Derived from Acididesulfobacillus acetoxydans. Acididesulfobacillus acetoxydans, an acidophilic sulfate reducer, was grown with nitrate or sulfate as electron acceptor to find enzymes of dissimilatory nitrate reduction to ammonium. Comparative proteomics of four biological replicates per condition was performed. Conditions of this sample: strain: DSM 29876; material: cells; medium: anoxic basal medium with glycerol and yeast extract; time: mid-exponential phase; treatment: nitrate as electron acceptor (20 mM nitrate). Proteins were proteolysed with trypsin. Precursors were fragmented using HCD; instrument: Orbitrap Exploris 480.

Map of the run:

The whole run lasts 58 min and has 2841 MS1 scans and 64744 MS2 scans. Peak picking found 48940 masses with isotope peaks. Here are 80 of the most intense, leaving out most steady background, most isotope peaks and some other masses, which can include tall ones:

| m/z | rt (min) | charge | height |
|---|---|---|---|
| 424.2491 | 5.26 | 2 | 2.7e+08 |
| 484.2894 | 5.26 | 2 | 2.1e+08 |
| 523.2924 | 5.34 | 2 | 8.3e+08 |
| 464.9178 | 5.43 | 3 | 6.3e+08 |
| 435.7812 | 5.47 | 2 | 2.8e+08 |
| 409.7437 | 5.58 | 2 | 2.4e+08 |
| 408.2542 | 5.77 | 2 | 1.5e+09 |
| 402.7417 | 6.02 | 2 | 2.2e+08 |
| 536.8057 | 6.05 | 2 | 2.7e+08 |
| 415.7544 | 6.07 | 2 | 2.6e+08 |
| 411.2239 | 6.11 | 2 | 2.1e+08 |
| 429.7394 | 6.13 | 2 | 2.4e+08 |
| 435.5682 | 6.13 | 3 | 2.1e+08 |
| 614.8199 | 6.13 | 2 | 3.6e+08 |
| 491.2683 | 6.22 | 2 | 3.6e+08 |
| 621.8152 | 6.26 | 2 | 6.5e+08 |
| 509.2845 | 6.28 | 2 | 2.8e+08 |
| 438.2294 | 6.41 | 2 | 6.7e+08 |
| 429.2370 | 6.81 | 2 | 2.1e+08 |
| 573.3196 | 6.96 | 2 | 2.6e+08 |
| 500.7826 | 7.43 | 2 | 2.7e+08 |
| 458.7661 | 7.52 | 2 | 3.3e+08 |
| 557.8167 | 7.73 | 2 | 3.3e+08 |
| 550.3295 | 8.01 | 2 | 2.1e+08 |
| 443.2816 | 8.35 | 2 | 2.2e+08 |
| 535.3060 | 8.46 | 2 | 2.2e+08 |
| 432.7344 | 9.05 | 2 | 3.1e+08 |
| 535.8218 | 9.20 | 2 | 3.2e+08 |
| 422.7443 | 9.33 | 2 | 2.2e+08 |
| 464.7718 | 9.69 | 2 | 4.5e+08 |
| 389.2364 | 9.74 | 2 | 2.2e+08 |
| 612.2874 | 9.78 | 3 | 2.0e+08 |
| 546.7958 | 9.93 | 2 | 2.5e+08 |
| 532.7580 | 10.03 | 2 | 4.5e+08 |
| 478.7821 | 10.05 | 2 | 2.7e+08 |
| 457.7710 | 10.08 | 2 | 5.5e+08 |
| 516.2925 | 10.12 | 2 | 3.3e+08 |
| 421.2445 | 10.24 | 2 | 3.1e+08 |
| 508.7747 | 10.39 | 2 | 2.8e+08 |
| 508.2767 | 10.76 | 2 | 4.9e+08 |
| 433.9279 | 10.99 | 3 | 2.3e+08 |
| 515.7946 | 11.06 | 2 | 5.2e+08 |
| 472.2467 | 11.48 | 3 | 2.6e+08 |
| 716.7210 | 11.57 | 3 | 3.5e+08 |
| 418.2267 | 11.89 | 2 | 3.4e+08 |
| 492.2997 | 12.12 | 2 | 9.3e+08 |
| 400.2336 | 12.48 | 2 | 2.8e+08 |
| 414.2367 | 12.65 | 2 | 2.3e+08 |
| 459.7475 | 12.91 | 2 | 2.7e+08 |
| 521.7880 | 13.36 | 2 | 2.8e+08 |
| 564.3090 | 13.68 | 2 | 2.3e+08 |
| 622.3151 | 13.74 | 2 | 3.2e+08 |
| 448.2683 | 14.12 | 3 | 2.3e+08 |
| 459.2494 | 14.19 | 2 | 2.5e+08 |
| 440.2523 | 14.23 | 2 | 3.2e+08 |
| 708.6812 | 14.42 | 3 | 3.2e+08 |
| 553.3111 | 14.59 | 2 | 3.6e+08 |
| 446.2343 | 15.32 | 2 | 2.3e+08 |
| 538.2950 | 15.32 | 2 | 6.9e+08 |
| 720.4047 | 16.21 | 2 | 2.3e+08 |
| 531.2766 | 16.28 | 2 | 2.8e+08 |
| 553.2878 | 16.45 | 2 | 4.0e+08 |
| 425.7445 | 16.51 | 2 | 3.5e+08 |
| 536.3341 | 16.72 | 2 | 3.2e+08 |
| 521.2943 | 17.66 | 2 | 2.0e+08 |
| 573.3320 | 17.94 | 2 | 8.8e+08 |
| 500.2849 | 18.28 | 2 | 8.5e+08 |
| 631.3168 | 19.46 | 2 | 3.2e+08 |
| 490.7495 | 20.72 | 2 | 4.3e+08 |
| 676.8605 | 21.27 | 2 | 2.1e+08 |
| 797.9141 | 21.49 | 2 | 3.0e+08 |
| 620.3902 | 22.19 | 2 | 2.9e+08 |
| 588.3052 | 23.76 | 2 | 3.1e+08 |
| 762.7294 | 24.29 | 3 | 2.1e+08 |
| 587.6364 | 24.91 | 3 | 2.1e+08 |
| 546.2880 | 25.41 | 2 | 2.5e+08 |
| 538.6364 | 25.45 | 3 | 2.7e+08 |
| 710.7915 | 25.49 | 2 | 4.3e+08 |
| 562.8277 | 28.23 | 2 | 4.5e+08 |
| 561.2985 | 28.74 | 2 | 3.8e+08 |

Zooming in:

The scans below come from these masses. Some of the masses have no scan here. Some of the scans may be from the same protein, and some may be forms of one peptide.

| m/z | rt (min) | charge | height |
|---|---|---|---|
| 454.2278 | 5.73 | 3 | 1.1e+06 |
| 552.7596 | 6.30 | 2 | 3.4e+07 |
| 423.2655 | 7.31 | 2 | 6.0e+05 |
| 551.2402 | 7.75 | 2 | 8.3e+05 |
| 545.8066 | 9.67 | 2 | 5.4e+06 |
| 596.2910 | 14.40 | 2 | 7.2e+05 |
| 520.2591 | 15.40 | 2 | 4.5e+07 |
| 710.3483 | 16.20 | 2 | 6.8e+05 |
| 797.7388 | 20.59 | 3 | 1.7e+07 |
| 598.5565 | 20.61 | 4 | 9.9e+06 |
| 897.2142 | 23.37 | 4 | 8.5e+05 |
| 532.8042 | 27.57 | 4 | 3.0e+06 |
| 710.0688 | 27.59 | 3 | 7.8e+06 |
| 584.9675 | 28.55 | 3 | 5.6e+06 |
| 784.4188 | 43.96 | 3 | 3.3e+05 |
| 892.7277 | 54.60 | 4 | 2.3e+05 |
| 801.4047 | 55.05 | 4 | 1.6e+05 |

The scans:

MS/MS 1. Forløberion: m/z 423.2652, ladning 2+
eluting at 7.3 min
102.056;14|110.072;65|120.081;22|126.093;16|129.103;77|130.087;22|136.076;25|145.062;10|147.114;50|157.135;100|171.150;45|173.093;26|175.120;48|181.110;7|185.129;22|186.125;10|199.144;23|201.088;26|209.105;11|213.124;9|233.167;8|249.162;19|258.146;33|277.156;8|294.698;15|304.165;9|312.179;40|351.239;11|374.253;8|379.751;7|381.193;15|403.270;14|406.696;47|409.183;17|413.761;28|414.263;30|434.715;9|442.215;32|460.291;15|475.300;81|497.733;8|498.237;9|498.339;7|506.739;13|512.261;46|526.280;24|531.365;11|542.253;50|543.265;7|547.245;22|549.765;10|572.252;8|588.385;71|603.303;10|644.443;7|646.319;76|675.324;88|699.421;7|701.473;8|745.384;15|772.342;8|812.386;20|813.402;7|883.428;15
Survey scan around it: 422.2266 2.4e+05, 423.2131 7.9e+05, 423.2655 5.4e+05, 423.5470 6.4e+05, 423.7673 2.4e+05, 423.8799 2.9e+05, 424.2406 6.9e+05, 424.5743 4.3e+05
Top hit: SGLLTARK
Reliability: 0.99
Source protein: Phenazine biosynthesis PhzF protein (DEACI_2613, A0A8S0W8R7)
Assignments:
102.056;14 unknown|110.072;65 unknown|120.081;22 unknown|126.093;16 unknown|129.103;77 y1-H2O+|130.087;22 y1-NH3+|136.076;25 unknown|145.062;10 b2+|147.114;50 y1+|157.135;100 unknown|171.150;45 unknown|173.093;26 unknown|175.120;48 unknown|181.110;7 unknown|185.129;22 unknown|186.125;10 unknown|199.144;23 unknown|201.088;26 unknown|209.105;11 unknown|213.124;9 unknown|233.167;8 unknown|249.162;19 unknown|258.146;33 b3+|277.156;8 unknown|294.698;15 y5++|304.165;9 unknown|312.179;40 unknown|351.239;11 y6++|374.253;8 y3+|379.751;7 y7++|381.193;15 unknown|403.270;14 unknown|406.696;47 unknown|409.183;17 unknown|413.761;28 unknown|414.263;30 prec-H2O++|434.715;9 unknown|442.215;32 unknown|460.291;15 unknown|475.300;81 y4+|497.733;8 unknown|498.237;9 unknown|498.339;7 unknown|506.739;13 unknown|512.261;46 unknown|526.280;24 unknown|531.365;11 unknown|542.253;50 unknown|543.265;7 unknown|547.245;22 unknown|549.765;10 unknown|572.252;8 unknown|588.385;71 y5+|603.303;10 unknown|644.443;7 unknown|646.319;76 unknown|675.324;88 unknown|699.421;7 b7+|701.473;8 y6+|745.384;15 unknown|772.342;8 unknown|812.386;20 unknown|813.402;7 unknown|883.428;15 unknown
Apparently also in the isolation window: ALAEAHYAEHR (3+), giving y1+ at 175.120 | b2+ at 185.129 | y2+ at 312.179 | y4+ at 512.261 | y5+ at 675.324 | y6+ at 812.386 | y7+ at 883.428

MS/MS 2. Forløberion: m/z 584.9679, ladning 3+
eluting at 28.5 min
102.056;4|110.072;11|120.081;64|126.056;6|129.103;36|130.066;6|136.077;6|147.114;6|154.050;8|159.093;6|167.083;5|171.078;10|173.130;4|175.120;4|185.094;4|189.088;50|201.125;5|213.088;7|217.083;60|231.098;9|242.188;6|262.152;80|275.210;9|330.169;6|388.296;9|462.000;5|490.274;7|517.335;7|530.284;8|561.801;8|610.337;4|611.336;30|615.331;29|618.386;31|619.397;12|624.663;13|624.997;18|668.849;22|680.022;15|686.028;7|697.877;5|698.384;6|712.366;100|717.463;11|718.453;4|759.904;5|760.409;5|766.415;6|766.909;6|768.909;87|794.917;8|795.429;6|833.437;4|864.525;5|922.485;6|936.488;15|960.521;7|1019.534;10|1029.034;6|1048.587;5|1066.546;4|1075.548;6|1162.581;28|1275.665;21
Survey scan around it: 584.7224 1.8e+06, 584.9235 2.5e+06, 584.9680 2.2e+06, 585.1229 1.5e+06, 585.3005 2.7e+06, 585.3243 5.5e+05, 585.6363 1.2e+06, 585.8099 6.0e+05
Top hit: SEISDVYAREILDSR
Reliability: 0.99
Source protein: Enolase (eno, A0A8S0W6A8)
Assignments:
102.056;4 imm(E)|110.072;11 unknown|120.081;64 unknown|126.056;6 unknown|129.103;36 unknown|130.066;6 unknown|136.077;6 imm(Y)|147.114;6 unknown|154.050;8 unknown|159.093;6 unknown|167.083;5 unknown|171.078;10 unknown|173.130;4 int IS-CO|175.120;4 y1+|185.094;4 unknown|189.088;50 a2+|201.125;5 int IS|213.088;7 unknown|217.083;60 b2+|231.098;9 unknown|242.188;6 unknown|262.152;80 y2+|275.210;9 unknown|330.169;6 b3+|388.296;9 unknown|462.000;5 unknown|490.274;7 unknown|517.335;7 unknown|530.284;8 unknown|561.801;8 y9++|610.337;4 unknown|611.336;30 y10++|615.331;29 unknown|618.386;31 unknown|619.397;12 unknown|624.663;13 unknown|624.997;18 unknown|668.849;22 y11++|680.022;15 unknown|686.028;7 unknown|697.877;5 unknown|698.384;6 unknown|712.366;100 y12++|717.463;11 unknown|718.453;4 unknown|759.904;5 y13-H2O++|760.409;5 y13-H2O++ isotope|766.415;6 unknown|766.909;6 unknown|768.909;87 y13++|794.917;8 unknown|795.429;6 unknown|833.437;4 y14++|864.525;5 unknown|922.485;6 unknown|936.488;15 unknown|960.521;7 unknown|1019.534;10 unknown|1029.034;6 unknown|1048.587;5 unknown|1066.546;4 unknown|1075.548;6 unknown|1162.581;28 unknown|1275.665;21 unknown

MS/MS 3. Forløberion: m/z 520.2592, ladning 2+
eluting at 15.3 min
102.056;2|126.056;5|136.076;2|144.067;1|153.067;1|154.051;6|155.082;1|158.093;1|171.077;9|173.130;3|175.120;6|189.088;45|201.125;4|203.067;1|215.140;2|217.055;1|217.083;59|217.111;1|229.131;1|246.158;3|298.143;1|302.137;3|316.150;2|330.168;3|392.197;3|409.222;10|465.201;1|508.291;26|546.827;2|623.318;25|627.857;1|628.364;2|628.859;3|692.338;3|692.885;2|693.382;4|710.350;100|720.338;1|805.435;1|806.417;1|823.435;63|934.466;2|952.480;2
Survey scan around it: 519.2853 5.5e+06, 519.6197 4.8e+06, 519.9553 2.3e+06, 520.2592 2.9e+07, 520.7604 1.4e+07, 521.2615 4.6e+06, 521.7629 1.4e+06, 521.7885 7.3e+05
Relative to scan 2, this peptide measures about 713.38 Da lighter. Recurring here: scan 2's b2+, b3+ and y1+.
Top hit: SEISDVYAR
Reliability: 0.99
Source protein: Enolase (eno, A0A8S0W6A8)
Assignments:
102.056;2 imm(E)|126.056;5 unknown|136.076;2 imm(Y)|144.067;1 unknown|153.067;1 unknown|154.051;6 unknown|155.082;1 unknown|158.093;1 y1-NH3+|171.077;9 unknown|173.130;3 int IS-CO|175.120;6 y1+|189.088;45 a2+|201.125;4 int IS|203.067;1 int SD|215.140;2 unknown|217.055;1 unknown|217.083;59 b2+|217.111;1 unknown|229.131;1 y2-NH3+|246.158;3 y2+|298.143;1 int ISD-H2O|302.137;3 int SDV|316.150;2 int ISD|330.168;3 b3+|392.197;3 y3-NH3+|409.222;10 y3+|465.201;1 int SDVY|508.291;26 y4+|546.827;2 unknown|623.318;25 y5+|627.857;1 unknown|628.364;2 unknown|628.859;3 unknown|692.338;3 y6-H2O+|692.885;2 unknown|693.382;4 unknown|710.350;100 y6+|720.338;1 unknown|805.435;1 unknown|806.417;1 unknown|823.435;63 y7+|934.466;2 y8-H2O+|952.480;2 y8+

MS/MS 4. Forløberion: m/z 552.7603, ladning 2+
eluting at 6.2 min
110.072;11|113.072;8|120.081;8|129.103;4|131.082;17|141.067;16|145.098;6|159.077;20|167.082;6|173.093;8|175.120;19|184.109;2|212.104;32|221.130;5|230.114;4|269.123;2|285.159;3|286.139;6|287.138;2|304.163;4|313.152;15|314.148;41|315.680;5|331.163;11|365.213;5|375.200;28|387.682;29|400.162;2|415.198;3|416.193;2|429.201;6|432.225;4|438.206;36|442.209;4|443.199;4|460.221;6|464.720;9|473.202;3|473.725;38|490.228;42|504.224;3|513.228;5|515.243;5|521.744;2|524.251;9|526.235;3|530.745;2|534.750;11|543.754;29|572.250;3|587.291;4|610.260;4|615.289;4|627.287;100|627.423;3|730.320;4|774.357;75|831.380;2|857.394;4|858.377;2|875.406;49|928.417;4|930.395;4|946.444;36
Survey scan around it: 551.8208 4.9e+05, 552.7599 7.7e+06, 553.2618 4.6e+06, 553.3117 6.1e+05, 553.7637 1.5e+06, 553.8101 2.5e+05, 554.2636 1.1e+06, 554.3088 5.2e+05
Top hit: GTATFHDAER
Reliability: 0.99
Source protein: Beta-lactamase superfamily domain protein (DEACI_2093, A0A8S0XBM9)
Assignments:
110.072;11 imm(H)|113.072;8 unknown|120.081;8 imm(F)|129.103;4 unknown|131.082;17 a2+|141.067;16 b2-H2O+|145.098;6 int TA-CO|159.077;20 b2+|167.082;6 unknown|173.093;8 int TA|175.120;19 y1+|184.109;2 unknown|212.104;32 b3-H2O+|221.130;5 unknown|230.114;4 b3+|269.123;2 unknown|285.159;3 unknown|286.139;6 unknown|287.138;2 y2-NH3+|304.163;4 y2+|313.152;15 b4-H2O+|314.148;41 y5++|315.680;5 unknown|331.163;11 b4+|365.213;5 unknown|375.200;28 y3+|387.682;29 y6++|400.162;2 int FHD|415.198;3 unknown|416.193;2 unknown|429.201;6 y7-H2O++|432.225;4 unknown|438.206;36 y7++|442.209;4 unknown|443.199;4 unknown|460.221;6 b5-H2O+|464.720;9 y8-H2O++|473.202;3 y4-NH3+|473.725;38 y8++|490.228;42 y4+|504.224;3 unknown|513.228;5 unknown|515.243;5 y9-H2O++|521.744;2 unknown|524.251;9 y9++|526.235;3 unknown|530.745;2 unknown|534.750;11 unknown|543.754;29 prec-H2O++|572.250;3 unknown|587.291;4 unknown|610.260;4 y5-NH3+|615.289;4 b6+|627.287;100 y5+|627.423;3 unknown|730.320;4 b7+|774.357;75 y6+|831.380;2 unknown|857.394;4 y7-H2O+|858.377;2 y7-NH3+|875.406;49 y7+|928.417;4 unknown|930.395;4 b9+|946.444;36 y8+

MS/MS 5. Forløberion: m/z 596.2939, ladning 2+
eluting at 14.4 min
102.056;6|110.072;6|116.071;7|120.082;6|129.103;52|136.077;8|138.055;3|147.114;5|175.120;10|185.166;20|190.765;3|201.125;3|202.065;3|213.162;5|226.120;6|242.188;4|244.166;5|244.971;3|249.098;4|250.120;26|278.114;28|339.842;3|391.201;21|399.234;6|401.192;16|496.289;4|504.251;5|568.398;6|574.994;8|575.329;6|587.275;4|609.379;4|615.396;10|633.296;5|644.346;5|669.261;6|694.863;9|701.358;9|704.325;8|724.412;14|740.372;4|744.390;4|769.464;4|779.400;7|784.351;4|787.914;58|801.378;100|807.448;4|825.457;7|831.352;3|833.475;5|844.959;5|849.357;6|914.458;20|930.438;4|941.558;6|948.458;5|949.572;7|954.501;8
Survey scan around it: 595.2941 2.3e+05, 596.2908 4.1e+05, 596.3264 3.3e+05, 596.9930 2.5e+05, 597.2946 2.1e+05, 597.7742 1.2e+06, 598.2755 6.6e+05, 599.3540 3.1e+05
Top hit: NYLPAEEEAR
Reliability: 0.90
Source protein: Phenazine biosynthesis PhzF protein (DEACI_2613, A0A8S0W8R7)
Assignments:
102.056;6 imm(E)|110.072;6 unknown|116.071;7 unknown|120.082;6 unknown|129.103;52 unknown|136.077;8 imm(Y)|138.055;3 unknown|147.114;5 unknown|175.120;10 y1+|185.166;20 unknown|190.765;3 unknown|201.125;3 unknown|202.065;3 unknown|213.162;5 unknown|226.120;6 unknown|242.188;4 unknown|244.166;5 unknown|244.971;3 unknown|249.098;4 unknown|250.120;26 a2+|278.114;28 b2+|339.842;3 unknown|391.201;21 b3+|399.234;6 unknown|401.192;16 y7++|496.289;4 unknown|504.251;5 y4+|568.398;6 unknown|574.994;8 unknown|575.329;6 unknown|587.275;4 prec-H2O++|609.379;4 unknown|615.396;10 unknown|633.296;5 y5+|644.346;5 unknown|669.261;6 unknown|694.863;9 unknown|701.358;9 unknown|704.325;8 y6+|724.412;14 unknown|740.372;4 unknown|744.390;4 unknown|769.464;4 unknown|779.400;7 unknown|784.351;4 y7-NH3+|787.914;58 unknown|801.378;100 y7+|807.448;4 unknown|825.457;7 unknown|831.352;3 unknown|833.475;5 unknown|844.959;5 unknown|849.357;6 unknown|914.458;20 y8+|930.438;4 unknown|941.558;6 unknown|948.458;5 unknown|949.572;7 unknown|954.501;8 unknown
Apparently also in the isolation window: RIEPLDTEAM[+15.9949]AQIRK (3+), giving y1+ at 147.114 | b4+ at 496.289 | b5+ at 609.379 | y5+ at 615.396 | b7+ at 825.457 | y7+ at 833.475 | b8+ at 954.501

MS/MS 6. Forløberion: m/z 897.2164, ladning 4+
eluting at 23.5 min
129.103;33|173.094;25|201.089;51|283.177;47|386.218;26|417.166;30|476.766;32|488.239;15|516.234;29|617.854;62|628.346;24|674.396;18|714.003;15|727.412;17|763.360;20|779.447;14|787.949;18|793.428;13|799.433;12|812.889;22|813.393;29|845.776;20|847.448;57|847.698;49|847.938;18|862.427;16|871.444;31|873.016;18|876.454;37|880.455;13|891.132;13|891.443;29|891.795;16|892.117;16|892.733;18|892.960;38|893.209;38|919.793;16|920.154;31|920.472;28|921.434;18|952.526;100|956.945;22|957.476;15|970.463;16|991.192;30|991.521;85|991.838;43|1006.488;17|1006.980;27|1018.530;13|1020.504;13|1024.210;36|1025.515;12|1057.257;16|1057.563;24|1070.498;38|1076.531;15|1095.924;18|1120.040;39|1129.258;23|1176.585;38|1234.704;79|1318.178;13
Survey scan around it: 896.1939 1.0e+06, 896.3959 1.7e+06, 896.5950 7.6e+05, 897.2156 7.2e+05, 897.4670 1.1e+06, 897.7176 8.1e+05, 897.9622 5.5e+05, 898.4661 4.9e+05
Top hit: AETDVVTISHHHFDHDAVQVLPGKPQVIEGPGR
Reliability: 0.99
Source protein: Beta-lactamase superfamily domain protein (DEACI_2093, A0A8S0XBM9)
Assignments:
129.103;33 unknown|173.094;25 a2+|201.089;51 b2+|283.177;47 int PGK|386.218;26 y4+|417.166;30 b4+|476.766;32 y9++|488.239;15 a5+|516.234;29 b5+|617.854;62 y12++|628.346;24 y6+|674.396;18 y13++|714.003;15 b19+++|727.412;17 y7+|763.360;20 unknown|779.447;14 y15-NH3++|787.949;18 y15++|793.428;13 unknown|799.433;12 y22+++|812.889;22 unknown|813.393;29 unknown|845.776;20 unknown|847.448;57 unknown|847.698;49 unknown|847.938;18 unknown|862.427;16 unknown|871.444;31 unknown|873.016;18 y17++|876.454;37 unknown|880.455;13 unknown|891.132;13 unknown|891.443;29 unknown|891.795;16 unknown|892.117;16 unknown|892.733;18 unknown|892.960;38 prec-NH3++++|893.209;38 prec-NH3++++ isotope|919.793;16 unknown|920.154;31 unknown|920.472;28 unknown|921.434;18 b16++|952.526;100 y9+|956.945;22 b17++|957.476;15 unknown|970.463;16 unknown|991.192;30 y27+++|991.521;85 y27+++ isotope|991.838;43 unknown|1006.488;17 b18++|1006.980;27 unknown|1018.530;13 unknown|1020.504;13 unknown|1024.210;36 y28+++|1025.515;12 unknown|1057.257;16 unknown|1057.563;24 unknown|1070.498;38 b19++|1076.531;15 unknown|1095.924;18 unknown|1120.040;39 b20++|1129.258;23 y31+++|1176.585;38 b21++|1234.704;79 y12+|1318.178;13 unknown

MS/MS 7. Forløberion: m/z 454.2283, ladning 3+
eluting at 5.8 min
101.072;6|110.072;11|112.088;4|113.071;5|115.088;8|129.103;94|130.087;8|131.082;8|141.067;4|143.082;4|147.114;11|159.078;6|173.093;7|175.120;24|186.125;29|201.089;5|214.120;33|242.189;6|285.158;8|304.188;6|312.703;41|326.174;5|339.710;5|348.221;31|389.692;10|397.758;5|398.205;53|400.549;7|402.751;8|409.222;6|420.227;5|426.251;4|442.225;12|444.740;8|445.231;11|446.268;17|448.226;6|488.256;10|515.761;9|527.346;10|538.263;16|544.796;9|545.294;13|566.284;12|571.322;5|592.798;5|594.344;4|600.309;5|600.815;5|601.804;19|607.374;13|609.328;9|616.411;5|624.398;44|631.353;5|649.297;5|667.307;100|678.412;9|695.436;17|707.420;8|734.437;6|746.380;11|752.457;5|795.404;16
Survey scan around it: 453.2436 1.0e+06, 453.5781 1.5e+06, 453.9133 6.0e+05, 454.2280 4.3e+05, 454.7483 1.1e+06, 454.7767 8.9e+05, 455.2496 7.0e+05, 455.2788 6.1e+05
Relative to scan 4, the neutral mass is about 256.16 Da heavier. Shared peaks include scan 4's b2+. Moved by the same mass, divided by the ion's charge: scan 4's y3+ to 631.353 (y6+ here), y4+ to 746.380 (y7+ here), y5++ to 442.225 (y8++ here), y6++ to 515.761 (y9++ here), y7++ to 566.284 (y10++ here).
Top hit: GTATFHDAERGAK
Reliability: 0.90
Source protein: Beta-lactamase superfamily domain protein (DEACI_2093, A0A8S0XBM9)
Assignments:
101.072;6 unknown|110.072;11 imm(H)|112.088;4 imm(R-NH3)|113.071;5 unknown|115.088;8 unknown|129.103;94 y1-H2O+|130.087;8 y1-NH3+|131.082;8 a2+|141.067;4 b2-H2O+|143.082;4 unknown|147.114;11 y1+|159.078;6 b2+|173.093;7 unknown|175.120;24 unknown|186.125;29 unknown|201.089;5 unknown|214.120;33 unknown|242.189;6 unknown|285.158;8 unknown|304.188;6 unknown|312.703;41 unknown|326.174;5 unknown|339.710;5 unknown|348.221;31 unknown|389.692;10 unknown|397.758;5 unknown|398.205;53 unknown|400.549;7 unknown|402.751;8 unknown|409.222;6 unknown|420.227;5 unknown|426.251;4 unknown|442.225;12 y8++|444.740;8 unknown|445.231;11 unknown|446.268;17 unknown|448.226;6 prec-H2O+++|488.256;10 unknown|515.761;9 y9++|527.346;10 unknown|538.263;16 unknown|544.796;9 unknown|545.294;13 unknown|566.284;12 y10++|571.322;5 unknown|592.798;5 y11-H2O++|594.344;4 unknown|600.309;5 unknown|600.815;5 unknown|601.804;19 y11++|607.374;13 unknown|609.328;9 unknown|616.411;5 unknown|624.398;44 unknown|631.353;5 y6+|649.297;5 unknown|667.307;100 unknown|678.412;9 unknown|695.436;17 unknown|707.420;8 unknown|734.437;6 unknown|746.380;11 y7+|752.457;5 unknown|795.404;16 unknown

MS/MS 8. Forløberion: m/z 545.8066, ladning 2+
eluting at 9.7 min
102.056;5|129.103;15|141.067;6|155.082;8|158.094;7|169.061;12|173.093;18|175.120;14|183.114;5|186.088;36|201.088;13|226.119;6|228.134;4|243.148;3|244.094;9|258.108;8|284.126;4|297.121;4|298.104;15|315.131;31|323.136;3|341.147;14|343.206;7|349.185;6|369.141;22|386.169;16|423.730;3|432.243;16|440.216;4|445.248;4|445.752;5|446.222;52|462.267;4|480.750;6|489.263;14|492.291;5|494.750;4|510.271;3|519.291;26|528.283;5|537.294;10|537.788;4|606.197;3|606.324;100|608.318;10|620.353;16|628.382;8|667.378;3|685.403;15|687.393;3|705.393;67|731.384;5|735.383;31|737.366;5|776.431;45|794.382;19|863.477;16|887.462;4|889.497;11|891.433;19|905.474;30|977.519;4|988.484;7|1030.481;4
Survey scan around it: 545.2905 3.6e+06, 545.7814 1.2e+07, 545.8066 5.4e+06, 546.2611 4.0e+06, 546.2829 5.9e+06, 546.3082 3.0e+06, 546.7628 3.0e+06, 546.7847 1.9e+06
Top hit: LNKDQFVAR
Reliability: 0.99
Source protein: Phenazine biosynthesis PhzF protein (DEACI_2613, A0A8S0W8R7)
Assignments:
102.056;5 unknown|129.103;15 unknown|141.067;6 unknown|155.082;8 unknown|158.094;7 y1-NH3+|169.061;12 unknown|173.093;18 unknown|175.120;14 y1+|183.114;5 unknown|186.088;36 unknown|201.088;13 unknown|226.119;6 unknown|228.134;4 b2+|243.148;3 unknown|244.094;9 unknown|258.108;8 unknown|284.126;4 unknown|297.121;4 unknown|298.104;15 unknown|315.131;31 unknown|323.136;3 unknown|341.147;14 unknown|343.206;7 unknown|349.185;6 unknown|369.141;22 unknown|386.169;16 unknown|423.730;3 y7-NH3++|432.243;16 y7++|440.216;4 unknown|445.248;4 unknown|445.752;5 unknown|446.222;52 unknown|462.267;4 unknown|480.750;6 y8-NH3++|489.263;14 y8++|492.291;5 y4+|494.750;4 unknown|510.271;3 unknown|519.291;26 unknown|528.283;5 unknown|537.294;10 prec-NH3++|537.788;4 unknown|606.197;3 unknown|606.324;100 unknown|608.318;10 unknown|620.353;16 y5+|628.382;8 unknown|667.378;3 unknown|685.403;15 unknown|687.393;3 unknown|705.393;67 unknown|731.384;5 unknown|735.383;31 y6+|737.366;5 unknown|776.431;45 unknown|794.382;19 unknown|863.477;16 y7+|887.462;4 unknown|889.497;11 unknown|891.433;19 unknown|905.474;30 unknown|977.519;4 y8+|988.484;7 unknown|1030.481;4 unknown
Apparently also in the isolation window: AEGFGPEVKR (2+), giving b2+ at 201.088 | b3+ at 258.108 | y5+ at 628.382 | y6+ at 685.403 | y8+ at 889.497

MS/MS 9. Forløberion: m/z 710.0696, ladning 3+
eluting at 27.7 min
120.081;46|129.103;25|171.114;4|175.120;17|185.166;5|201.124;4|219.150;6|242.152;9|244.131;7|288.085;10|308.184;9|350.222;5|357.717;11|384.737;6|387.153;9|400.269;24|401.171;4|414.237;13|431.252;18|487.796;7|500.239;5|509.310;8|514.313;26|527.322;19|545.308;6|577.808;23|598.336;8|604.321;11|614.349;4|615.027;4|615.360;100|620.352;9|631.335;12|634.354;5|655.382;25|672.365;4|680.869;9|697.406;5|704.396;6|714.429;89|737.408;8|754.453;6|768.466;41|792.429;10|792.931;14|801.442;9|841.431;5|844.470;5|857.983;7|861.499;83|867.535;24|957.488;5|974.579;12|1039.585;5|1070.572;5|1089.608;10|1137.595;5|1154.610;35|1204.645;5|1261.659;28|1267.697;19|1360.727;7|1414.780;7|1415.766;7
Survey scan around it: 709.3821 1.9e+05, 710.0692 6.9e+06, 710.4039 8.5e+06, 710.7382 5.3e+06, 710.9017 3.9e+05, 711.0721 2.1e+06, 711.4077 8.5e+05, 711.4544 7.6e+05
Top hit: LGDKIQLVGDDLFVTNPKR
Reliability: 0.99
Source protein: Enolase (eno, A0A8S0W6A8)
Assignments:
120.081;46 imm(F)|129.103;25 unknown|171.114;4 b2+|175.120;17 y1+|185.166;5 unknown|201.124;4 int VT|219.150;6 unknown|242.152;9 int IQ|244.131;7 int DK|288.085;10 int GDD|308.184;9 y5++|350.222;5 unknown|357.717;11 y6++|384.737;6 b7++|387.153;9 int VGDD|400.269;24 y3+|401.171;4 int GDDL|414.237;13 b4+|431.252;18 y7++|487.796;7 y8++|500.239;5 unknown|509.310;8 b5-H2O+|514.313;26 y4+|527.322;19 b5+|545.308;6 y9++|577.808;23 b11++|598.336;8 y5-NH3+|604.321;11 unknown|614.349;4 unknown|615.027;4 y16+++|615.360;100 y5+|620.352;9 unknown|631.335;12 y11++|634.354;5 b12++|655.382;25 b6+|672.365;4 unknown|680.869;9 y12++|697.406;5 y6-NH3+|704.396;6 prec-NH3+++|714.429;89 y6+|737.408;8 y13++|754.453;6 unknown|768.466;41 b7+|792.429;10 y14-H2O++|792.931;14 y14-NH3++|801.442;9 y14++|841.431;5 unknown|844.470;5 y7-NH3+|857.983;7 y15++|861.499;83 y7+|867.535;24 b8+|957.488;5 unknown|974.579;12 y8+|1039.585;5 b10+|1070.572;5 unknown|1089.608;10 y9+|1137.595;5 b11-NH3+|1154.610;35 b11+|1204.645;5 y10+|1261.659;28 y11+|1267.697;19 b12+|1360.727;7 y12+|1414.780;7 unknown|1415.766;7 unknown

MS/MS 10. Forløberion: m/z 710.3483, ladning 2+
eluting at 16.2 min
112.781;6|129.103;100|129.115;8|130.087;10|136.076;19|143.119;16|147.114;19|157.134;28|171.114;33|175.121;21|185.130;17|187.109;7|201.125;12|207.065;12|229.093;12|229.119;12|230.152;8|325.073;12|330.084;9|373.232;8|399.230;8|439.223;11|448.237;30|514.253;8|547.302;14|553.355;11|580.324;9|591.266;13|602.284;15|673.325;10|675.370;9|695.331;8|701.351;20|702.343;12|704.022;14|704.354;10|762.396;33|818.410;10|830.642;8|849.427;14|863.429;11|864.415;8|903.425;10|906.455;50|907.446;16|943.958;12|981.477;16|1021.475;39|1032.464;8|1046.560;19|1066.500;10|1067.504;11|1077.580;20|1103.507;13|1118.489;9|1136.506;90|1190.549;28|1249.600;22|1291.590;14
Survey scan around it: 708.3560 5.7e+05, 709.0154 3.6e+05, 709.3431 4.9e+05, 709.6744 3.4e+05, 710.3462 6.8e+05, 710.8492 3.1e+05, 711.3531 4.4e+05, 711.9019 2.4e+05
Top hit: KTSAEMVAYYEK
Reliability: 0.99
Source protein: Enolase (eno, A0A8S0W6A8)
Assignments:
112.781;6 unknown|129.103;100 y1-H2O+|129.115;8 unknown|130.087;10 y1-NH3+|136.076;19 imm(Y)|143.119;16 unknown|147.114;19 y1+|157.134;28 unknown|171.114;33 unknown|175.121;21 unknown|185.130;17 unknown|187.109;7 unknown|201.125;12 unknown|207.065;12 unknown|229.093;12 unknown|229.119;12 unknown|230.152;8 b2+|325.073;12 unknown|330.084;9 unknown|373.232;8 unknown|399.230;8 unknown|439.223;11 y3+|448.237;30 unknown|514.253;8 unknown|547.302;14 unknown|553.355;11 unknown|580.324;9 unknown|591.266;13 unknown|602.284;15 y4+|673.325;10 y5+|675.370;9 unknown|695.331;8 unknown|701.351;20 prec-H2O++|702.343;12 unknown|704.022;14 unknown|704.354;10 unknown|762.396;33 unknown|818.410;10 b8+|830.642;8 unknown|849.427;14 unknown|863.429;11 unknown|864.415;8 unknown|903.425;10 y7+|906.455;50 unknown|907.446;16 unknown|943.958;12 unknown|981.477;16 b9+|1021.475;39 unknown|1032.464;8 y8+|1046.560;19 unknown|1066.500;10 unknown|1067.504;11 unknown|1077.580;20 unknown|1103.507;13 y9+|1118.489;9 unknown|1136.506;90 unknown|1190.549;28 y10+|1249.600;22 unknown|1291.590;14 y11+

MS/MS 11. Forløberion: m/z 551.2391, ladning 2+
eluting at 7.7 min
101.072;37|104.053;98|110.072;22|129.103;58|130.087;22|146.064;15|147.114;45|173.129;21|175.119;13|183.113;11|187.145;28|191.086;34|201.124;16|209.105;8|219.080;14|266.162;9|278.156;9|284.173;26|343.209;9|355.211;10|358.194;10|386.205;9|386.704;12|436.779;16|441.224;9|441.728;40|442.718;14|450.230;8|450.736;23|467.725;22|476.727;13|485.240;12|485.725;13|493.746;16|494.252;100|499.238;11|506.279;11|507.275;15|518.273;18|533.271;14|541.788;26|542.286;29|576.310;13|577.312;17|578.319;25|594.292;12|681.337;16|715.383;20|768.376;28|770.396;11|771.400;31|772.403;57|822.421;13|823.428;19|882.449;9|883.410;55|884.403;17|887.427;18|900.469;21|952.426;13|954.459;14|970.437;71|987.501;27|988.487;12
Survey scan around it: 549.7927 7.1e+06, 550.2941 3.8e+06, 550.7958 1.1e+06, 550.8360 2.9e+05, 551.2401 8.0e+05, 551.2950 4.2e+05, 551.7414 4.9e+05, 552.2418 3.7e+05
Top hit: MSDSYYAHK
Reliability: 0.99
Source protein: Cell wall-associated hydrolase, invasion-associated protein (DEACI_1813, A0A8S0X4X6)
Assignments:
101.072;37 unknown|104.053;98 imm(M)|110.072;22 imm(H)|129.103;58 y1-H2O+|130.087;22 y1-NH3+|146.064;15 unknown|147.114;45 y1+|173.129;21 unknown|175.119;13 unknown|183.113;11 unknown|187.145;28 unknown|191.086;34 a2+|201.124;16 unknown|209.105;8 unknown|219.080;14 b2+|266.162;9 y2-H2O+|278.156;9 unknown|284.173;26 y2+|343.209;9 unknown|355.211;10 y3+|358.194;10 unknown|386.205;9 unknown|386.704;12 unknown|436.779;16 unknown|441.224;9 unknown|441.728;40 unknown|442.718;14 unknown|450.230;8 unknown|450.736;23 unknown|467.725;22 unknown|476.727;13 unknown|485.240;12 unknown|485.725;13 y8++|493.746;16 unknown|494.252;100 unknown|499.238;11 unknown|506.279;11 unknown|507.275;15 unknown|518.273;18 y4+|533.271;14 unknown|541.788;26 unknown|542.286;29 unknown|576.310;13 unknown|577.312;17 unknown|578.319;25 unknown|594.292;12 unknown|681.337;16 y5+|715.383;20 unknown|768.376;28 y6+|770.396;11 unknown|771.400;31 unknown|772.403;57 unknown|822.421;13 unknown|823.428;19 unknown|882.449;9 unknown|883.410;55 y7+|884.403;17 unknown|887.427;18 unknown|900.469;21 unknown|952.426;13 y8-H2O+|954.459;14 unknown|970.437;71 y8+|987.501;27 unknown|988.487;12 unknown

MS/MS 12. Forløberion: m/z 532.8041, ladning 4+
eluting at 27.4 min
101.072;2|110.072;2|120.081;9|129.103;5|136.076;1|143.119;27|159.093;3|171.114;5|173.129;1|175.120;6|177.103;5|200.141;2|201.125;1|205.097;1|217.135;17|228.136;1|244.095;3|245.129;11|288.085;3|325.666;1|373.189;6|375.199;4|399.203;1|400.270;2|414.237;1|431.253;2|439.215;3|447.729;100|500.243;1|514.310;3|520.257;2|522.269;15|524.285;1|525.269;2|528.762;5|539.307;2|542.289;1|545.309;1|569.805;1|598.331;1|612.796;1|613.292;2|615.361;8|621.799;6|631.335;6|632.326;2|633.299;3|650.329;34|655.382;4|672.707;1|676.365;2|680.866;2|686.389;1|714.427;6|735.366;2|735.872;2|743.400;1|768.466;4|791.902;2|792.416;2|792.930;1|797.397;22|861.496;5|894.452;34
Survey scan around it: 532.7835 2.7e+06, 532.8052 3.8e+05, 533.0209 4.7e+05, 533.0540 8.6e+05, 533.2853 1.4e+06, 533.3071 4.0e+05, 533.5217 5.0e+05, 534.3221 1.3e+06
The same neutral mass as scan 9, in a different charge state and at about the same time. Recurring here: that scan's y4+, y5+, y6+, y7+, y7++, y9++, y11++ and y12++.
Top hit: LGDKIQLVGDDLFVTNPKR
Reliability: 0.98
Source protein: Enolase (eno, A0A8S0W6A8)
Assignments:
101.072;2 imm(Q)|110.072;2 unknown|120.081;9 imm(F)|129.103;5 unknown|136.076;1 unknown|143.119;27 a2+|159.093;3 unknown|171.114;5 b2+|173.129;1 unknown|175.120;6 y1+|177.103;5 unknown|200.141;2 unknown|201.125;1 unknown|205.097;1 unknown|217.135;17 unknown|228.136;1 unknown|244.095;3 unknown|245.129;11 unknown|288.085;3 int GDD|325.666;1 unknown|373.189;6 unknown|375.199;4 unknown|399.203;1 unknown|400.270;2 y3+|414.237;1 b4+|431.253;2 y7++|439.215;3 unknown|447.729;100 unknown|500.243;1 unknown|514.310;3 y4+|520.257;2 unknown|522.269;15 unknown|524.285;1 unknown|525.269;2 unknown|528.762;5 unknown|539.307;2 unknown|542.289;1 unknown|545.309;1 y9++|569.805;1 unknown|598.331;1 y5-NH3+|612.796;1 unknown|613.292;2 unknown|615.361;8 y5+|621.799;6 unknown|631.335;6 y11++|632.326;2 unknown|633.299;3 unknown|650.329;34 unknown|655.382;4 b6+|672.707;1 unknown|676.365;2 unknown|680.866;2 y12++|686.389;1 unknown|714.427;6 y6+|735.366;2 unknown|735.872;2 unknown|743.400;1 unknown|768.466;4 b7+|791.902;2 unknown|792.416;2 unknown|792.930;1 y14-NH3++|797.397;22 unknown|861.496;5 y7+|894.452;34 unknown
Apparently also in the isolation window: GIPFQFAER (2+), giving y3+ at 375.199 | y4+ at 522.269 | y5+ at 650.329 | y6+ at 797.397 | y7+ at 894.452

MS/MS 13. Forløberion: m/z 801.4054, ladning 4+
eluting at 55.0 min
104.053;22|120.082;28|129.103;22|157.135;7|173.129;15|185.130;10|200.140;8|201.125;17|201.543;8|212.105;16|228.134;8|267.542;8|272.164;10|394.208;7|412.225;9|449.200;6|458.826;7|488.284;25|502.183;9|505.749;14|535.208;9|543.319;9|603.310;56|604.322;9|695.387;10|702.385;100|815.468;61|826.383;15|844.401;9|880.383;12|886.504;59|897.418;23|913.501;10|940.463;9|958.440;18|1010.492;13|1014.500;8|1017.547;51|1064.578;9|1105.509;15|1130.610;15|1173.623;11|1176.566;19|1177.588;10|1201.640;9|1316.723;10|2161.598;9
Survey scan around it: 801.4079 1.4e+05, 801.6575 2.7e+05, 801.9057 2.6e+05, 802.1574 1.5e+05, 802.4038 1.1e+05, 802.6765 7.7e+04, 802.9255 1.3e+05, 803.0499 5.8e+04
Top hit: SLATGIGDEGGFAPNLNSNADALMAIVDAIER
Reliability: 0.90
Source protein: Enolase (eno, A0A8S0W6A8)
Assignments:
104.053;22 imm(M)|120.082;28 imm(F)|129.103;22 unknown|157.135;7 int LA-CO|173.129;15 a2+|185.130;10 int LA|200.140;8 int NL-CO|201.125;17 b2+|201.543;8 unknown|212.105;16 int PN|228.134;8 int NL|267.542;8 unknown|272.164;10 b3+|394.208;7 unknown|412.225;9 b5-H2O+|449.200;6 unknown|458.826;7 unknown|488.284;25 y4+|502.183;9 unknown|505.749;14 unknown|535.208;9 unknown|543.319;9 b6+|603.310;56 y5+|604.322;9 unknown|695.387;10 unknown|702.385;100 y6+|815.468;61 y7+|826.383;15 b9-H2O+|844.401;9 b9+|880.383;12 unknown|886.504;59 y8+|897.418;23 unknown|913.501;10 unknown|940.463;9 unknown|958.440;18 b11+|1010.492;13 unknown|1014.500;8 unknown|1017.547;51 y9+|1064.578;9 unknown|1105.509;15 b12+|1130.610;15 y10+|1173.623;11 unknown|1176.566;19 b13+|1177.588;10 unknown|1201.640;9 y11+|1316.723;10 unknown|2161.598;9 unknown

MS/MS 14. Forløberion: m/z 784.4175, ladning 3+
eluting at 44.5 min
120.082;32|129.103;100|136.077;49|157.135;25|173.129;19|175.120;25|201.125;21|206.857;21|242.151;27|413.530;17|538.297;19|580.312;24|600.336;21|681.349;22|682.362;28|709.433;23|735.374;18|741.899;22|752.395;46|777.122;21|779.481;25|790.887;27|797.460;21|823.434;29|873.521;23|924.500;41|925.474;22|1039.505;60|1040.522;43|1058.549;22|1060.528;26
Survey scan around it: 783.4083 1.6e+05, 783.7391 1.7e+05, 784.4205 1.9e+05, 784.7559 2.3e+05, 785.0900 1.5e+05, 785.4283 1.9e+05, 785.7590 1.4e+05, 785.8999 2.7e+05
Top hit: AGYEPGKQIALAIDTAATELYR
Reliability: 0.90
Source protein: Enolase (eno, A0A8S0W6A8)
Assignments:
120.082;32 unknown|129.103;100 unknown|136.077;49 imm(Y)|157.135;25 unknown|173.129;19 unknown|175.120;25 y1+|201.125;21 unknown|206.857;21 unknown|242.151;27 unknown|413.530;17 unknown|538.297;19 unknown|580.312;24 y4+|600.336;21 b12++|681.349;22 y5+|682.362;28 unknown|709.433;23 unknown|735.374;18 y6-NH3+|741.899;22 unknown|752.395;46 y6+|777.122;21 unknown|779.481;25 unknown|790.887;27 unknown|797.460;21 unknown|823.434;29 y7+|873.521;23 unknown|924.500;41 unknown|925.474;22 unknown|1039.505;60 y9+|1040.522;43 unknown|1058.549;22 unknown|1060.528;26 unknown

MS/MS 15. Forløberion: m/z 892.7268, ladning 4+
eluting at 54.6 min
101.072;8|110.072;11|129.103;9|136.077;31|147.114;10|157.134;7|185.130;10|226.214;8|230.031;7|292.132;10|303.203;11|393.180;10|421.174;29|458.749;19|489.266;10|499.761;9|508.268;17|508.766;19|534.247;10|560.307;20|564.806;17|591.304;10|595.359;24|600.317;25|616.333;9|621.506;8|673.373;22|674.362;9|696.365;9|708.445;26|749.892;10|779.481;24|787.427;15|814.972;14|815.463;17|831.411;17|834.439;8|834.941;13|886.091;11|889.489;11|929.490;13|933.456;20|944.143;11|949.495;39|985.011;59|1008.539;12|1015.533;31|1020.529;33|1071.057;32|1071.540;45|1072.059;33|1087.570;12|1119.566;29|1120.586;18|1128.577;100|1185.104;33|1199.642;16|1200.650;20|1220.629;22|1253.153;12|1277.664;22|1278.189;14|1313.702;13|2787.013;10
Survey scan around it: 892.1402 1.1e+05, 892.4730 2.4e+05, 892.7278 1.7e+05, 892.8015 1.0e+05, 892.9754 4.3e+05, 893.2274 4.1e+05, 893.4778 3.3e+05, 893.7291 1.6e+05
Top hit: AGYEPGKQIALAIDTAATELYRDGIYNLAGEGVK
Reliability: 0.90
Source protein: Enolase (eno, A0A8S0W6A8)
Assignments:
101.072;8 a2+|110.072;11 unknown|129.103;9 y1-H2O+|136.077;31 imm(Y)|147.114;10 y1+|157.134;7 int IA-CO|185.130;10 int IA|226.214;8 unknown|230.031;7 unknown|292.132;10 b3+|303.203;11 y3+|393.180;10 a4+|421.174;29 b4+|458.749;19 unknown|489.266;10 y5+|499.761;9 b10-NH3++|508.268;17 b10++|508.766;19 b10++ isotope|534.247;10 unknown|560.307;20 y6+|564.806;17 b11++|591.304;10 unknown|595.359;24 int PGKQIA|600.317;25 b12++|616.333;9 unknown|621.506;8 unknown|673.373;22 unknown|674.362;9 unknown|696.365;9 y13++|708.445;26 unknown|749.892;10 unknown|779.481;24 unknown|787.427;15 y8+|814.972;14 unknown|815.463;17 unknown|831.411;17 b8+|834.439;8 y15++|834.941;13 y15++ isotope|886.091;11 unknown|889.489;11 unknown|929.490;13 unknown|933.456;20 y9-NH3+|944.143;11 unknown|949.495;39 y17++|985.011;59 y18++|1008.539;12 unknown|1015.533;31 b10+|1020.529;33 y19++|1071.057;32 y20++|1071.540;45 unknown|1072.059;33 unknown|1087.570;12 unknown|1119.566;29 y21-H2O++|1120.586;18 y11+|1128.577;100 y21++|1185.104;33 y22++|1199.642;16 b12+|1200.650;20 b12+ isotope|1220.629;22 y23++|1253.153;12 b24++|1277.664;22 unknown|1278.189;14 unknown|1313.702;13 unknown|2787.013;10 unknown

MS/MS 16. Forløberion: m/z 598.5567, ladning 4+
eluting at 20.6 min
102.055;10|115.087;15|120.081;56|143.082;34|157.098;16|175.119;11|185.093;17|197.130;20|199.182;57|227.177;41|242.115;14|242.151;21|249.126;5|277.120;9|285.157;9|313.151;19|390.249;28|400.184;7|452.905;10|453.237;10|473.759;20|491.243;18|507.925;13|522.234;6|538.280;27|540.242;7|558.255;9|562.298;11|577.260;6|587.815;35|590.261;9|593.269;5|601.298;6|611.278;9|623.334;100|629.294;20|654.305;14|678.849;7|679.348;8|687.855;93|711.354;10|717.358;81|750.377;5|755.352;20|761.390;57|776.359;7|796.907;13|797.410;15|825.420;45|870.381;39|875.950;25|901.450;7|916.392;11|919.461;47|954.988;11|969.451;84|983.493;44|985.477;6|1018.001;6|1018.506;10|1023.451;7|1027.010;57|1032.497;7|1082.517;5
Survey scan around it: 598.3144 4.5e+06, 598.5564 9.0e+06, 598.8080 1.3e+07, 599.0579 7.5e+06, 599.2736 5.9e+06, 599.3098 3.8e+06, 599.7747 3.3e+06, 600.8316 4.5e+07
Top hit: AAVPSGASTGAFEAVELRDGDKSR
Reliability: 0.99
Source protein: Enolase (eno, A0A8S0W6A8)
Assignments:
102.055;10 imm(E)|115.087;15 a2+|120.081;56 imm(F)|143.082;34 b2+|157.098;16 int PS-CO|175.119;11 y1+|185.093;17 int PS|197.130;20 int VP|199.182;57 unknown|227.177;41 unknown|242.115;14 int PSG|242.151;21 b3+|249.126;5 int FE-CO|277.120;9 int FE|285.157;9 unknown|313.151;19 int PSGA|390.249;28 y3+|400.184;7 int PSGAS|452.905;10 unknown|453.237;10 unknown|473.759;20 y8++|491.243;18 unknown|507.925;13 y13+++|522.234;6 unknown|538.280;27 y9++|540.242;7 unknown|558.255;9 unknown|562.298;11 y5+|577.260;6 unknown|587.815;35 y10++|590.261;9 unknown|593.269;5 unknown|601.298;6 unknown|611.278;9 unknown|623.334;100 y11++|629.294;20 unknown|654.305;14 unknown|678.849;7 y12-H2O++|679.348;8 y12-NH3++|687.855;93 y12++|711.354;10 unknown|717.358;81 y21+++|750.377;5 y22+++|755.352;20 unknown|761.390;57 y13++|776.359;7 unknown|796.907;13 y14++|797.410;15 y14++ isotope|825.420;45 y15++|870.381;39 unknown|875.950;25 y16++|901.450;7 unknown|916.392;11 unknown|919.461;47 y17++|954.988;11 y18++|969.451;84 unknown|983.493;44 y19++|985.477;6 unknown|1018.001;6 y20-H2O++|1018.506;10 y20-H2O++ isotope|1023.451;7 unknown|1027.010;57 y20++|1032.497;7 unknown|1082.517;5 unknown
Apparently also in the isolation window: IIVDTYGGMAR (2+), giving b2+ at 227.177 | y5+ at 491.243 | y6+ at 654.305 | y7+ at 755.352 | y8+ at 870.381 | y9+ at 969.451

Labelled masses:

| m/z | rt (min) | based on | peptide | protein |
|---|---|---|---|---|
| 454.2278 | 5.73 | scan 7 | GTATFHDAERGAK | Beta-lactamase superfamily domain protein (A0A8S0XBM9) |
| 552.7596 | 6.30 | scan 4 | GTATFHDAER | Beta-lactamase superfamily domain protein (A0A8S0XBM9) |
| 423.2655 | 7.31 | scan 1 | SGLLTARK | Phenazine biosynthesis PhzF protein (A0A8S0W8R7) |
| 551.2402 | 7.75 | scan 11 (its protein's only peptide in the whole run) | MSDSYYAHK | Cell wall-associated hydrolase, invasion-associated protein (A0A8S0X4X6) (rests on one peptide) |
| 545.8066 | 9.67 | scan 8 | LNKDQFVAR | Phenazine biosynthesis PhzF protein (A0A8S0W8R7) |
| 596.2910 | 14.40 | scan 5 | NYLPAEEEAR | Phenazine biosynthesis PhzF protein (A0A8S0W8R7) |
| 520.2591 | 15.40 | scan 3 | SEISDVYAR | eno |
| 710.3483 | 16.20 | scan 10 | KTSAEMVAYYEK | eno |
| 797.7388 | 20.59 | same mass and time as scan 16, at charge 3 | AAVPSGASTGAFEAVELRDGDKSR | eno |
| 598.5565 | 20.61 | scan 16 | AAVPSGASTGAFEAVELRDGDKSR | eno |
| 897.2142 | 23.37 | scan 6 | AETDVVTISHHHFDHDAVQVLPGKPQVIEGPGR | Beta-lactamase superfamily domain protein (A0A8S0XBM9) |
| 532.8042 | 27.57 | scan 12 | LGDKIQLVGDDLFVTNPKR | eno |
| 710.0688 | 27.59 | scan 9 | LGDKIQLVGDDLFVTNPKR | eno |
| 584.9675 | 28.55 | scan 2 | SEISDVYAREILDSR | eno |
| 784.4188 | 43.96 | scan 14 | AGYEPGKQIALAIDTAATELYR | eno |
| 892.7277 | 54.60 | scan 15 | AGYEPGKQIALAIDTAATELYRDGIYNLAGEGVK | eno |
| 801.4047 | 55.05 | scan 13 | SLATGIGDEGGFAPNLNSNADALMAIVDAIER | eno |

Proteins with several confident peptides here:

- Scans 1, 5 and 8: 3 peptides of Phenazine biosynthesis PhzF protein (DEACI_2613, A0A8S0W8R7). These scans cover residues 86-95, 100-107 and 222-230 of its 273 residues.
- Scans 2, 3, 9, 10, 12, 13, 14, 15 and 16: 8 peptides of Enolase (eno, A0A8S0W6A8). These scans cover residues 2-16, 35-58, 197-274 and 303-321 of its 425 residues.
- Scans 4, 6 and 7: 3 peptides of Beta-lactamase superfamily domain protein (DEACI_2093, A0A8S0XBM9). These scans cover residues 37-69 and 79-91 of its 215 residues.